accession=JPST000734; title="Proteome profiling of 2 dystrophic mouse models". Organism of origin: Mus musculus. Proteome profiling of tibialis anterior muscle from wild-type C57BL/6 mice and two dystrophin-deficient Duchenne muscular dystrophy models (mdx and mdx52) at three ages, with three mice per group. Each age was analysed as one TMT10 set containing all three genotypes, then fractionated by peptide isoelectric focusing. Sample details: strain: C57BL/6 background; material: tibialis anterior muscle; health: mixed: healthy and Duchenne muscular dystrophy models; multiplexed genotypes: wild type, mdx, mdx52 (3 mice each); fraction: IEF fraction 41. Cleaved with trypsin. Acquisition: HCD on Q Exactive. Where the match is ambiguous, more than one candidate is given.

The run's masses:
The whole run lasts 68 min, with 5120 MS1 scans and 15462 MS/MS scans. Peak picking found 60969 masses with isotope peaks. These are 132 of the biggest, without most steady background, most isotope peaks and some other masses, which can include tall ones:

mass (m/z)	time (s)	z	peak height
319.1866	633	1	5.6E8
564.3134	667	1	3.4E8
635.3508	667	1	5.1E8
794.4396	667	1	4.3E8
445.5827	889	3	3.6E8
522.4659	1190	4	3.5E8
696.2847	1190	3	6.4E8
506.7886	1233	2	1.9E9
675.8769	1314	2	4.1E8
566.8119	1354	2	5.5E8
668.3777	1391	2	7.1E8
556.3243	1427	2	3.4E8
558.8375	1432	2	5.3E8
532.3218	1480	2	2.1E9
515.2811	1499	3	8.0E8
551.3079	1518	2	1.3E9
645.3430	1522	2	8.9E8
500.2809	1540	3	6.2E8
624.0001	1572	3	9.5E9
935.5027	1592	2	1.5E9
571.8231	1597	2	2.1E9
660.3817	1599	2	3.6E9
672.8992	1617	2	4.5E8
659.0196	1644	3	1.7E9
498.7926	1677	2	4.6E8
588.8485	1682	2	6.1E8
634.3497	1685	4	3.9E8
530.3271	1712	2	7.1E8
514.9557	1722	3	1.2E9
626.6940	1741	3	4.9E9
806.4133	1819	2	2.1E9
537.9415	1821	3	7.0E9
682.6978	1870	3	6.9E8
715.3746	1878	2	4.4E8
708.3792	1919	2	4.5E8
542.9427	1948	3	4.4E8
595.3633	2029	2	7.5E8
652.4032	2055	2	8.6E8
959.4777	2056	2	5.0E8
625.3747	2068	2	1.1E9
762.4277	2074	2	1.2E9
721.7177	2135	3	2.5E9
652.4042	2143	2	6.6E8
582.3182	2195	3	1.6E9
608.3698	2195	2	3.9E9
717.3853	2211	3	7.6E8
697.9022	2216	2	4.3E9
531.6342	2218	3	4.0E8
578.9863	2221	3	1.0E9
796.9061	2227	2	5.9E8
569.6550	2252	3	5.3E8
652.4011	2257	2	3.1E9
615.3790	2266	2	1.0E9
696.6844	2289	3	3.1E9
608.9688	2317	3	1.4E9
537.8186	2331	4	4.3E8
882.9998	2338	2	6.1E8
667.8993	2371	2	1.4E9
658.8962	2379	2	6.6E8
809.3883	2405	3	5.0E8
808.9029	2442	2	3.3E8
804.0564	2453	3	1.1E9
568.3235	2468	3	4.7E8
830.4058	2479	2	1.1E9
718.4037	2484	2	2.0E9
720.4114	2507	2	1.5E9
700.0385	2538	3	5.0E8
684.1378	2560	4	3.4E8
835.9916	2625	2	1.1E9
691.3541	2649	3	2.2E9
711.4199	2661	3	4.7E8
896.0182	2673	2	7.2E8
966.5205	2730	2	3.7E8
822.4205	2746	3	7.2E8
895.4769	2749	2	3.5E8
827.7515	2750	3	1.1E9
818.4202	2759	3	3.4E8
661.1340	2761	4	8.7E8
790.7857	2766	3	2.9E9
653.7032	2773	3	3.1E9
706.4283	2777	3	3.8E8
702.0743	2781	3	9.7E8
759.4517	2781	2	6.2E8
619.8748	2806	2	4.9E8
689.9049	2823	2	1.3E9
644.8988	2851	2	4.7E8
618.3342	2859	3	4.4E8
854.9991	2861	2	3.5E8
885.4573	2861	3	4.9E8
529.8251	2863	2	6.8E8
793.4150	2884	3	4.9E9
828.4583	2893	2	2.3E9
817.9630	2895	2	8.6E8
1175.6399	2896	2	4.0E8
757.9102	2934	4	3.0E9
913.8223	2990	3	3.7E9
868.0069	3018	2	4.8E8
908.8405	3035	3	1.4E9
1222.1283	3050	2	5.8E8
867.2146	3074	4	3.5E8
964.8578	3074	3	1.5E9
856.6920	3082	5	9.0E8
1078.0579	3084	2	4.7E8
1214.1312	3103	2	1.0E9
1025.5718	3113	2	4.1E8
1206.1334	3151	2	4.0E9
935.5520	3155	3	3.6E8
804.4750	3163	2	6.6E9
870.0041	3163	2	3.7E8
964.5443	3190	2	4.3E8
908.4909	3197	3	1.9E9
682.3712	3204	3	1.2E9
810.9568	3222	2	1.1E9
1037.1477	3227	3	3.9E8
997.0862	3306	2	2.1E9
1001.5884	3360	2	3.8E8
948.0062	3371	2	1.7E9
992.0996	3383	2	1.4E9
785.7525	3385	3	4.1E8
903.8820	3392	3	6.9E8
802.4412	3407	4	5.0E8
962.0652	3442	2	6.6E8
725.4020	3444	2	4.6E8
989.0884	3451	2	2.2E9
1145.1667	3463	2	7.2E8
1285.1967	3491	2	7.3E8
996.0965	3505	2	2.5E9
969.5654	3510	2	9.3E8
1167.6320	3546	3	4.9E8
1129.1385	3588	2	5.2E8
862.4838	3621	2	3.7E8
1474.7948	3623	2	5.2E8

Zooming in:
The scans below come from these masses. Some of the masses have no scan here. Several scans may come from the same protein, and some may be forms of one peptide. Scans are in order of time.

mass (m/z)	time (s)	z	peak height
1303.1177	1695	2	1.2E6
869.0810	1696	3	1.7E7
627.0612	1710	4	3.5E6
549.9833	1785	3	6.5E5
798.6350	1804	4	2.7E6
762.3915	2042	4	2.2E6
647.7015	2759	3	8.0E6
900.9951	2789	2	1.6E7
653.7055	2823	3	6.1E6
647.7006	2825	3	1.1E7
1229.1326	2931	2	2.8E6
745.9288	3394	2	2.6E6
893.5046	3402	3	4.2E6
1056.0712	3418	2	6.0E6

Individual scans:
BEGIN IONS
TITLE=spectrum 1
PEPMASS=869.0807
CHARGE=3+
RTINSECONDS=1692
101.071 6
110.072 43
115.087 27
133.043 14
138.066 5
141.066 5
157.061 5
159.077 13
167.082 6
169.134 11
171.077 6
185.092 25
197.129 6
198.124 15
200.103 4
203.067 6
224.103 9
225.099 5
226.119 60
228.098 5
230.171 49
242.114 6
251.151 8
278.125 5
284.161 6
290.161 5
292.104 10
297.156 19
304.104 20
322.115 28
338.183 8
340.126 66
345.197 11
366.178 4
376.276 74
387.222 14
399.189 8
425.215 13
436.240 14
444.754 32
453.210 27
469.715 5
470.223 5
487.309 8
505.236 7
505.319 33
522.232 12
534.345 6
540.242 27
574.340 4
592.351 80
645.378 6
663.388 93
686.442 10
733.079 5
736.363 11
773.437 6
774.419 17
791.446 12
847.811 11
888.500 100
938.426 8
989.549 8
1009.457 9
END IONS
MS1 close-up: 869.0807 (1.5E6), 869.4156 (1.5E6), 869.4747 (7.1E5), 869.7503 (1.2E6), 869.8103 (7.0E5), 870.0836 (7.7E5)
Assigned peaks: 888.500 is y6, 663.388 is y4, 592.351 is y3, 376.276 is y1, 340.126 is b3, 226.119 is int(PQ), 230.171 is cleaved tag, 110.072 is Imm-H, 505.319 is y2, 444.754 is y6^2, 322.115 is b3-18, 453.210 is b4, 540.242 is b5, 185.092 is int(SP), 297.156 is int(PQA), 774.419 is y5-17, 198.124 is int(PQ-28), 133.043 is Imm-C(cam), 436.240 is y6-17^2, 387.222 is y5-18^2, 425.215 is a4, 159.077 is int(TG), 791.446 is y5, 522.232 is b5-18, 169.134 is int(PV-28), 736.363 is b7, 1009.457 is b10, 338.183 is int(SHI), 399.189 is int(PVSD), 989.549 is y7, 938.426 is b9, 487.309 is y2-18, 251.151 is int(HI), 505.236 is b10^2, 645.378 is y4-18, 197.129 is int(PV), 203.067 is b2, 167.082 is int(SP-18), 773.437 is y5-18, 284.161 is int(SPV), 101.071 is Imm-Q, 225.099 is int(SH), 141.066 is int(TG-18), 469.715 is b9^2, 470.223 is int(PVSDA), 574.340 is y3-18, 200.103 is int(QA)
Best candidate: DSHISPVSDAC(cam)STGTTTPQASEK(tmt), high
From: Nascent polypeptide-associated complex subunit alpha, muscle-specific form (Naca, P70670)

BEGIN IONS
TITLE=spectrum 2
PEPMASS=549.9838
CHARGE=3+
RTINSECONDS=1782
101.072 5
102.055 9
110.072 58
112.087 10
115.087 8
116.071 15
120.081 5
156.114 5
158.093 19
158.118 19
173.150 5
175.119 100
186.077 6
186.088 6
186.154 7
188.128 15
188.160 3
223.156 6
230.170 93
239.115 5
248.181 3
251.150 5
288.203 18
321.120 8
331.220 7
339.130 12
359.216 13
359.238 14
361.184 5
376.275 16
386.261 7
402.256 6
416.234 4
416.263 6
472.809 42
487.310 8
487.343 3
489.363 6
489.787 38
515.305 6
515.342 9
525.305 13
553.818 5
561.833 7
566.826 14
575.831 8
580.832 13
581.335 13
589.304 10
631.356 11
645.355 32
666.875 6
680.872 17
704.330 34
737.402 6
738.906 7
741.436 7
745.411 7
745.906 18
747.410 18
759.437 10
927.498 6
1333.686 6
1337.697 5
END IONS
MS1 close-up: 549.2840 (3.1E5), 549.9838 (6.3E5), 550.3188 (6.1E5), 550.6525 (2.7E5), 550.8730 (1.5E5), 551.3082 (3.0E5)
Assigned peaks: 175.119 is y1, 230.170 is cleaved tag, 472.809 is y6^2, 704.330 is b4, 645.355 is b7^2, 158.093 is y1-17, 288.203 is y2, 680.872 is b8^2, 359.238 is y3, 359.216 is b1, 581.335 is b6^2 iso1, 580.832 is b6^2, 589.304 is b3, 112.087 is Imm-R-17, 102.055 is Imm-E, 331.220 is a1
Best candidate: (tmt)-ETEDVK(tmt)EAIR, high
From: Cytochrome b-c1 complex subunit 7 (Uqcrb, Q9D855)

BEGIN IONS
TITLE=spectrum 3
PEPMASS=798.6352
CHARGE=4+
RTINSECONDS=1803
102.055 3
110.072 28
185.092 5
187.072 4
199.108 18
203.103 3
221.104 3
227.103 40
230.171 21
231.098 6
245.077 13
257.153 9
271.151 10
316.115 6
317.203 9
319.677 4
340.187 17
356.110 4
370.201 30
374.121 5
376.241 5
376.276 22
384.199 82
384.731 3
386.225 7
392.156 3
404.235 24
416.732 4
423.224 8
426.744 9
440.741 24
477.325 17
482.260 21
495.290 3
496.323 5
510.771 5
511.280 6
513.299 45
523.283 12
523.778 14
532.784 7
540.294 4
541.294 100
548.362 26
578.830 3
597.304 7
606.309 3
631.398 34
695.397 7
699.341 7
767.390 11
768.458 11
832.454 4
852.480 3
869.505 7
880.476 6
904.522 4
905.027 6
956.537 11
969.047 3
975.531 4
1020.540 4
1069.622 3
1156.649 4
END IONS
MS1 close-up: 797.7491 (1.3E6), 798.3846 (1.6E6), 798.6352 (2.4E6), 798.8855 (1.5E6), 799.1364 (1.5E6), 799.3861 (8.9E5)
Assigned peaks: 541.294 is b3, 384.199 is b5^2, 513.299 is a3, 227.103 is int(PE), 631.398 is y4-64, 110.072 is Imm-H, 548.362 is y3, 404.235 is b2, 440.741 is b6^2, 376.276 is y1, 482.260 is b7-18^2, 230.171 is cleaved tag, 199.108 is int(PE-28), 477.325 is y2, 340.187 is int(PEL), 245.077 is int(DE), 523.283 is b3-18, 768.458 is y5-64, 767.390 is b5, 956.537 is y7-64, 271.151 is b3^2, 317.203 is b1, 597.304 is b9-18^2, 699.341 is b11^2, 386.225 is b2-18, 695.397 is y4, 869.505 is y6-64, 532.784 is b8-18^2, 880.476 is b6, 316.115 is int(EAD), 231.098 is int(TE), 510.771 is y7^2, 185.092 is int(TT-18), 376.241 is a2, 374.121 is int(DEE), 1156.649 is y9-64, 356.110 is int(DEE-18), 1020.540 is y7, 187.072 is int(AD), 319.677 is b4^2, 832.454 is y5, 416.732 is y5^2, 384.731 is y5-64^2, 606.309 is b9^2, 203.103 is int(TT), 1069.622 is y8-64, 852.480 is a6, 102.055 is Imm-E
Best candidate: (tmt)-SSHPELTTEADEEDEASLSTHM(ox)ATK(tmt) via the M+1 peak, high
From: Dystonin (Dst, Q91ZU6)

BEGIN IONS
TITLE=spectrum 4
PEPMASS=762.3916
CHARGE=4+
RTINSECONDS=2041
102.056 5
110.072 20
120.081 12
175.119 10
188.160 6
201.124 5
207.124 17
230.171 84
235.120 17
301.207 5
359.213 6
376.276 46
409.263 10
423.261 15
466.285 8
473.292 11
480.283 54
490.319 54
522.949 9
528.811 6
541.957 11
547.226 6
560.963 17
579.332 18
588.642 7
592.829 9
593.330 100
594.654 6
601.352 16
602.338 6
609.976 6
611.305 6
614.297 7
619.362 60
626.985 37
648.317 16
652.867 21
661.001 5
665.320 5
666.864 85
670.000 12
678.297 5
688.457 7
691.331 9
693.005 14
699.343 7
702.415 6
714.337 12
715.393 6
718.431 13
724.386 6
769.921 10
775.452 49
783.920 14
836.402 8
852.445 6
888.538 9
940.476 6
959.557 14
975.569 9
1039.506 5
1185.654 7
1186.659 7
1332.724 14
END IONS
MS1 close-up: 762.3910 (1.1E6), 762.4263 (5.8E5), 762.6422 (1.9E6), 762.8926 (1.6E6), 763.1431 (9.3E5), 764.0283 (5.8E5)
Assigned peaks: 593.330 is b6^2, 666.864 is b7^2, 230.171 is cleaved tag, 619.362 is y3, 480.283 is b4^2, 490.319 is y2, 775.452 is y5, 376.276 is y1, 110.072 is Imm-H, 207.124 is int(PH-28), 235.120 is int(PH), 560.963 is b11^3, 648.317 is b13^3, 601.352 is y3-18, 423.261 is b3^2, 783.920 is b9^2, 1332.724 is b7, 959.557 is b4, 718.431 is y4, 120.081 is Imm-F, 473.292 is y2-17, 541.957 is b10^3, 888.538 is y6, 975.569 is y7, 522.949 is b9^3, 691.331 is b14^3, 1186.659 is b6 iso1, 1185.654 is b6, 715.393 is b8^2, 528.811 is b5^2, 359.213 is b1, 609.976 is b12^3, 602.338 is y3-17, 201.124 is int(SL), 102.056 is Imm-E
Best candidate: (tmt)-EK(tmt)ENPEFPHGGM(ox)DESLGVENK(tmt), high
From: Dystonin (Dst, Q91ZU6)

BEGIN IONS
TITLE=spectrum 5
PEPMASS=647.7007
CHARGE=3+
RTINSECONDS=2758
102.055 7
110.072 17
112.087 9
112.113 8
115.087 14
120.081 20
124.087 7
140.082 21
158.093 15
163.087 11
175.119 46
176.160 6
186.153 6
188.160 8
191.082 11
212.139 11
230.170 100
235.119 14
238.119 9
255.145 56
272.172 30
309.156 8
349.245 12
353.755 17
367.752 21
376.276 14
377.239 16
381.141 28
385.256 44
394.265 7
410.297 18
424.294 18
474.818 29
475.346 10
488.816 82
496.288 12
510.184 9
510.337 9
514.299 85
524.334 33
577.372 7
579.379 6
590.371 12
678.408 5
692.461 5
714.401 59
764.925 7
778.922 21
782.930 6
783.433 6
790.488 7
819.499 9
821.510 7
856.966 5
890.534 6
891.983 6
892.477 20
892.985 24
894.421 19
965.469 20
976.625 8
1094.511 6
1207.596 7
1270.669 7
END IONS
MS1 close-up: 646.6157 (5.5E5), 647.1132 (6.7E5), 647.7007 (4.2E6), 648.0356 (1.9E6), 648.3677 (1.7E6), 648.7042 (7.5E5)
Assigned peaks: 230.170 is cleaved tag, 514.299 is y4, 488.816 is b4^2, 714.401 is b9^2, 255.145 is y2-17, 175.119 is y1, 385.256 is y3, 524.334 is b5^2, 272.172 is y2, 381.141 is int(PDAD(-h2o)), 778.922 is b10^2, 367.752 is b2^2, 120.081 is Imm-F, 965.469 is y9, 424.294 is b3^2, 377.239 is b1, 158.093 is y1-17, 496.288 is y4-18, 349.245 is a1, 112.087 is Imm-R-17, 510.184 is int(PDAD(-h2o)E), 976.625 is b4, 102.055 is Imm-E, 1207.596 is y11, 783.433 is y12^2 iso1, 1094.511 is y10, 782.930 is y12^2
Best candidate: (tmt)-FK(tmt)LEAPDAD(-h2o)ELPR, low; (tmt)-FK(tmt)LEAPD(-h2o)ADELPR, low
The doubt is over which residue is modified.
From: Aconitate hydratase, mitochondrial (Aco2, Q99KI0)

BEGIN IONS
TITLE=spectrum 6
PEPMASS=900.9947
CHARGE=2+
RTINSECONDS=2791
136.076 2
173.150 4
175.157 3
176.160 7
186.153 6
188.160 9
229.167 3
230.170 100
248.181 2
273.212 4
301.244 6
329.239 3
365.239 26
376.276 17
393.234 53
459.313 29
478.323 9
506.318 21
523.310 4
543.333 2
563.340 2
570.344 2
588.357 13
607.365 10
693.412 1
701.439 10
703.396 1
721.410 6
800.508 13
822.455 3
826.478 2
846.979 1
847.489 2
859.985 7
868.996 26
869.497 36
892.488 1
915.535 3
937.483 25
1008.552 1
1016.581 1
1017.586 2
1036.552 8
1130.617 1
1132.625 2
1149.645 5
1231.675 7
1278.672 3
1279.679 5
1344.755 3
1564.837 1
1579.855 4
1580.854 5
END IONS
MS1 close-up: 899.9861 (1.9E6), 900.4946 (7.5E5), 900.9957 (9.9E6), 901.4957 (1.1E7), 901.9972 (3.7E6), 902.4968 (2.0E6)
Assigned peaks: 230.170 is cleaved tag, 393.234 is b1, 869.497 is p-64^2 iso1, 459.313 is y2-64, 365.239 is a1, 868.996 is p-64^2, 937.483 is b6, 506.318 is b2, 376.276 is y1, 800.508 is y5-64, 588.357 is y3-64, 607.365 is b3, 701.439 is y4-64, 478.323 is a2, 1036.552 is b7, 1231.675 is y9-64, 721.410 is b4, 1149.645 is b8, 1279.679 is b9 iso1, 523.310 is y2, 915.535 is y6-64, 1278.672 is b9, 822.455 is b5, 1344.755 is y10-64, 136.076 is Imm-Y, 1016.581 is y7-64, 1008.552 is a7, 693.412 is a4, 703.396 is b4-18, 892.488 is p-17^2
Best candidate: (tmt)-YITNTDVLEM(ox)K(tmt), high
From: Transmembrane emp24 domain-containing protein 5 (Tmed5, Q9CXE7)

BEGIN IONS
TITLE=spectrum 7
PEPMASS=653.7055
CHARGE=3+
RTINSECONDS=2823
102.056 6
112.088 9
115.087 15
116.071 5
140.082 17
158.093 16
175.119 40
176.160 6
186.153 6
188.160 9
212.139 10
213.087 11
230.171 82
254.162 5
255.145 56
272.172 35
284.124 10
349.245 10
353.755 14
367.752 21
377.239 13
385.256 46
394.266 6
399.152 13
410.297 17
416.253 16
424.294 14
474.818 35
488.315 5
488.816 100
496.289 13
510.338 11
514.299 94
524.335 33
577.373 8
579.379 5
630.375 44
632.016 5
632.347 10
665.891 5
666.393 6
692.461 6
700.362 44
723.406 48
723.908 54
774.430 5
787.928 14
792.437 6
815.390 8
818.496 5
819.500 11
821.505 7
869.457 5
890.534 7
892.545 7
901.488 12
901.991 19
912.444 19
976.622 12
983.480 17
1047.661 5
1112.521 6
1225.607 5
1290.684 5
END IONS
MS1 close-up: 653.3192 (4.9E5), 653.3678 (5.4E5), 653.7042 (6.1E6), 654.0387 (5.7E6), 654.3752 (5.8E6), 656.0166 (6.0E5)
Assigned peaks: 488.816 is b4^2, 514.299 is y4, 230.171 is cleaved tag, 255.145 is y2-17, 723.908 is b9^2 iso1, 723.406 is b9^2, 385.256 is y3, 700.362 is y6, 630.375 is b7^2, 175.119 is y1, 272.172 is y2, 524.335 is b5^2, 367.752 is b2^2, 912.444 is y8, 983.480 is y9, 158.093 is y1-17, 424.294 is b3^2, 787.928 is b10^2, 399.152 is int(PDAD), 496.289 is y4-18, 377.239 is b1, 976.622 is b4, 213.087 is int(PD), 349.245 is a1, 284.124 is int(APD), 112.088 is Imm-R-17, 815.390 is y7, 102.056 is Imm-E, 666.393 is b8^2 iso1, 1112.521 is y10, 1225.607 is y11, 1047.661 is b5, 665.891 is b8^2, 254.162 is y2-18
Best candidate: (tmt)-FK(tmt)LEAPDADELPR, high
From: Aconitate hydratase, mitochondrial (Aco2, Q99KI0)

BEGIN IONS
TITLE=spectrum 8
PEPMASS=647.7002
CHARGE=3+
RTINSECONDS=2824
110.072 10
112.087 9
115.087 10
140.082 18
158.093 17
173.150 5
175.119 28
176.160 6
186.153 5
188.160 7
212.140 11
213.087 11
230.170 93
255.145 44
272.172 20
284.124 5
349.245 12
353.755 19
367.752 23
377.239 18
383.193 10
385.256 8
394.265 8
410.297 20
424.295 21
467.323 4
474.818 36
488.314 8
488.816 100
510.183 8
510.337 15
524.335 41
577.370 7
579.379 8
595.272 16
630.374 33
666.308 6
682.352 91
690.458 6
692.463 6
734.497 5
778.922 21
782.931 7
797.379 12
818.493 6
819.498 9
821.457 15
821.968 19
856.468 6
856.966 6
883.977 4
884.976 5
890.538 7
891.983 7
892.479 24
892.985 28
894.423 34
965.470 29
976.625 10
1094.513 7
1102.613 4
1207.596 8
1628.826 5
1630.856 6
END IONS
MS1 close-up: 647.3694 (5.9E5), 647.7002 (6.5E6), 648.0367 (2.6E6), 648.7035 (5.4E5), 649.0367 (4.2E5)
Compared with scan 7, this peptide measures about 18.02 Da lighter. Recurring here: that scan's b3^2, b4, b4^2, b5^2, b7^2, y1, y2 and y3. Shifted by that mass, divided by the ion's charge: scan 7's b10^2 to 778.922, y6 to 682.352, y7 to 797.379, y9 to 965.470, y10 to 1094.513.
Assigned peaks: 488.816 is b4^2, 230.170 is cleaved tag, 682.352 is y6, 255.145 is y2-17, 524.335 is b5^2, 630.374 is b7^2, 965.470 is y9, 175.119 is y1, 367.752 is b2^2, 424.295 is b3^2, 778.922 is b10^2, 272.172 is y2, 377.239 is b1, 158.093 is y1-17, 797.379 is y7, 349.245 is a1, 213.087 is int(PD), 976.625 is b4, 112.087 is Imm-R-17, 385.256 is y3, 510.183 is int(PDAD(-h2o)E), 1207.596 is y11, 1094.513 is y10, 782.931 is y12^2, 734.497 is b2, 284.124 is int(APD)
Best candidate: (tmt)-FK(tmt)LEAPDAD(-h2o)ELPR, medium; (tmt)-FK(tmt)LEAPDADE(-h2o)LPR, very low
The doubt is over which residue is modified.
From: Aconitate hydratase, mitochondrial (Aco2, Q99KI0)

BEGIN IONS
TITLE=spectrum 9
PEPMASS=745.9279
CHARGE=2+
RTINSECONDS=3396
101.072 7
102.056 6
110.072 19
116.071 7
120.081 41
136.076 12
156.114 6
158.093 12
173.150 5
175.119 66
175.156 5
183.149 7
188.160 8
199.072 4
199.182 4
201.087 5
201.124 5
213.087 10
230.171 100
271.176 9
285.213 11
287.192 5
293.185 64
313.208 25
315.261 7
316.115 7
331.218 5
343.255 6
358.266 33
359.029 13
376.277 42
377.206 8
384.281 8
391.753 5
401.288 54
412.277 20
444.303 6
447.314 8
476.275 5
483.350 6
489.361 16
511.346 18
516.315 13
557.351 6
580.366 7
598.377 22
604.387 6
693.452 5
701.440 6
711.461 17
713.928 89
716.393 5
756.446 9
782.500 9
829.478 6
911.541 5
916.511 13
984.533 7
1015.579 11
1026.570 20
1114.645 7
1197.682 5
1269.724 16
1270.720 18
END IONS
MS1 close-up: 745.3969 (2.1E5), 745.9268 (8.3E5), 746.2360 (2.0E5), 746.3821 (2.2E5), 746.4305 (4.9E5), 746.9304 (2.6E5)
Assigned peaks: 230.171 is cleaved tag, 713.928 is p-64^2, 175.119 is y1, 401.288 is y3, 598.377 is b4-64, 1026.570 is b8-64, 412.277 is b2-64, 511.346 is b3-64, 711.461 is b5-64, 516.315 is y4, 916.511 is y8, 158.093 is y1-17, 1015.579 is y9, 271.176 is y2-17, 782.500 is b6-64, 377.206 is b1, 1114.645 is y10, 316.115 is int(AED), 102.056 is Imm-E, 829.478 is y7, 911.541 is b7-64, 716.393 is y6, 476.275 is b2
Best candidate: (tmt)-M(ox)VVSIAEDLLR, high
From: HEAT repeat-containing protein 5B (Heatr5b, Q8C547)

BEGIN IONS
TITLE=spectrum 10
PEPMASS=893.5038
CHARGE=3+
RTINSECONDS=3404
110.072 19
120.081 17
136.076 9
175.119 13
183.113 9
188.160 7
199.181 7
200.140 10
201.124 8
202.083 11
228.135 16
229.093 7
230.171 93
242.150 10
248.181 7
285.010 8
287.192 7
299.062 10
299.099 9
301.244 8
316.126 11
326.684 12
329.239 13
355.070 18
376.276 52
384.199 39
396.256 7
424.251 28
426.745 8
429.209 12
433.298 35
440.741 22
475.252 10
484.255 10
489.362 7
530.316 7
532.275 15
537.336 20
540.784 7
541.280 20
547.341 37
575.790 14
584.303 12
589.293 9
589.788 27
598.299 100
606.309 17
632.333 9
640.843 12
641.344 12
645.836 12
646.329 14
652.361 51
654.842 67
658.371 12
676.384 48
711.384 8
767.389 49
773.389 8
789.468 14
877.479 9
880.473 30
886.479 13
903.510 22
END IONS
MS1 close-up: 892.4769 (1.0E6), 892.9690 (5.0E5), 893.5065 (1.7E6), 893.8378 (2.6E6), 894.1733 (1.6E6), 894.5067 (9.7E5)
Assigned peaks: 598.299 is b9^2, 230.171 is cleaved tag, 654.842 is b10^2, 376.276 is y1, 652.361 is b4, 767.389 is b5, 676.384 is y4, 384.199 is b5^2, 547.341 is y3, 433.298 is y2, 880.473 is b6, 424.251 is b2, 589.788 is b9-17^2, 903.510 is y6, 440.741 is b6^2, 541.280 is b8^2, 537.336 is b3, 110.072 is Imm-H, 228.135 is int(NL), 532.275 is b8-18^2, 646.329 is b10-17^2, 789.468 is y5, 886.479 is y6-17, 658.371 is y4-18, 326.684 is b4^2, 429.209 is int(ISNN), 645.836 is b10-18^2, 316.126 is int(SNN), 202.083 is int(SN), 200.140 is int(NL-28), 475.252 is b7-18^2, 484.255 is b7^2, 242.150 is int(IGA), 589.293 is b9-18^2, 183.113 is int(IS-18), 711.384 is b11^2, 201.124 is int(IS), 396.256 is a2, 229.093 is int(NN), 287.192 is b1, 530.316 is y3-17
Best candidate: (tmt)-GHLDN(deam)ISNNLLIGAINIENGK(tmt), high
From: Aconitate hydratase, mitochondrial (Aco2, Q99KI0)

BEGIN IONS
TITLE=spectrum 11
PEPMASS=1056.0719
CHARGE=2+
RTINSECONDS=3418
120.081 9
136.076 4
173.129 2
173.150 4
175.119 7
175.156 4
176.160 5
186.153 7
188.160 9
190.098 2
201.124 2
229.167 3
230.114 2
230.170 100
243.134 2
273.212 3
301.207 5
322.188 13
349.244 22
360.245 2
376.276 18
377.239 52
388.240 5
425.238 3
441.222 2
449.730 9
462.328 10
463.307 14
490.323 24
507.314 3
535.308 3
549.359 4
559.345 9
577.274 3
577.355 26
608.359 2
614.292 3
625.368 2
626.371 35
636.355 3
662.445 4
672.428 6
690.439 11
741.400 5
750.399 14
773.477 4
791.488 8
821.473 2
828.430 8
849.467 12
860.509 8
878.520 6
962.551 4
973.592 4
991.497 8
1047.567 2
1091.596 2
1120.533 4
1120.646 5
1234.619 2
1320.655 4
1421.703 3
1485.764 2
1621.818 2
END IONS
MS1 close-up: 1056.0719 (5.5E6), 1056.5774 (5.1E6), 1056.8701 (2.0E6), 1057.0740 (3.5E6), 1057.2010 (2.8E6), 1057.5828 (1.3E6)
Assigned peaks: 230.170 is cleaved tag, 377.239 is b1, 626.371 is y3, 577.355 is b3, 490.323 is b2, 349.244 is a1, 376.276 is y1, 463.307 is y2, 690.439 is b4, 462.328 is a2, 120.081 is Imm-F, 559.345 is b3-18, 991.497 is y6, 791.488 is b5, 828.430 is y5, 860.509 is b6-18, 672.428 is b4-18, 878.520 is b6, 741.400 is y4, 1120.646 is b8, 973.592 is b7-18, 662.445 is a4, 1120.533 is y7, 136.076 is Imm-Y, 1320.655 is y9, 549.359 is a3, 773.477 is b5-18, 1421.703 is y10, 243.134 is int(LE), 1621.818 is y12, 1485.764 is b11, 173.129 is int(IS-28), 608.359 is y3-18, 201.124 is int(IS)
Best candidate: (tmt)-FISLTSLEYSDYSK(tmt), high
From: Translation initiation factor eIF2B subunit alpha (Eif2b1, Q99LC8)
Apparently also in the isolation window: (tmt)-ASFTNVIETQFTVSGLTEDQRYEFR (3+), giving 175.119 is y1, 322.188 is y2, 388.240 is b2, 535.308 is b3, 614.292 is y4, 636.355 is b4, 750.399 is b5, 849.467 is b6, 962.551 is b7, 1091.596 is b8

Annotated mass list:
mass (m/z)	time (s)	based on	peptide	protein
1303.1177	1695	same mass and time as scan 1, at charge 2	DSHISPVSDAC(cam)STGTTTPQASEK(tmt)	Naca
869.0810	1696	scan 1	DSHISPVSDAC(cam)STGTTTPQASEK(tmt)	Naca
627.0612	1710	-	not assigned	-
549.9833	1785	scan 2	(tmt)-ETEDVK(tmt)EAIR	Uqcrb
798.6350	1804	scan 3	(tmt)-SSHPELTTEADEEDEASLSTHM(ox)ATK(tmt) via the M+1 peak	Dst
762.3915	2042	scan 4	(tmt)-EK(tmt)ENPEFPHGGM(ox)DESLGVENK(tmt)	Dst
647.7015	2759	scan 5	(tmt)-FK(tmt)LEAPDAD(-h2o)ELPR (site uncertain)	Aco2
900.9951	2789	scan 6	(tmt)-YITNTDVLEM(ox)K(tmt)	Tmed5
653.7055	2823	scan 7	(tmt)-FK(tmt)LEAPDADELPR	Aco2
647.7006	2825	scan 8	(tmt)-FK(tmt)LEAPDAD(-h2o)ELPR (site uncertain)	Aco2
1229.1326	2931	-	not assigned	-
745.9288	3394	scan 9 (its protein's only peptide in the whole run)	(tmt)-M(ox)VVSIAEDLLR	Heatr5b (rests on one peptide)
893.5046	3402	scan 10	(tmt)-GHLDN(deam)ISNNLLIGAINIENGK(tmt)	Aco2
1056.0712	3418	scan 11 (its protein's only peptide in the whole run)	(tmt)-FISLTSLEYSDYSK(tmt)	Eif2b1 (rests on one peptide)

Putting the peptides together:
- Scans 3 and 4: 2 peptides of Dystonin (Dst, Q91ZU6). These scans cover residues 2431-2451 and 2657-2681 of its 7393 residues.
- Scans 5, 7, 8 and 10: 2 peptides of Aconitate hydratase, mitochondrial (Aco2, Q99KI0). These scans cover residues 522-534 and 608-628 of its 780 residues.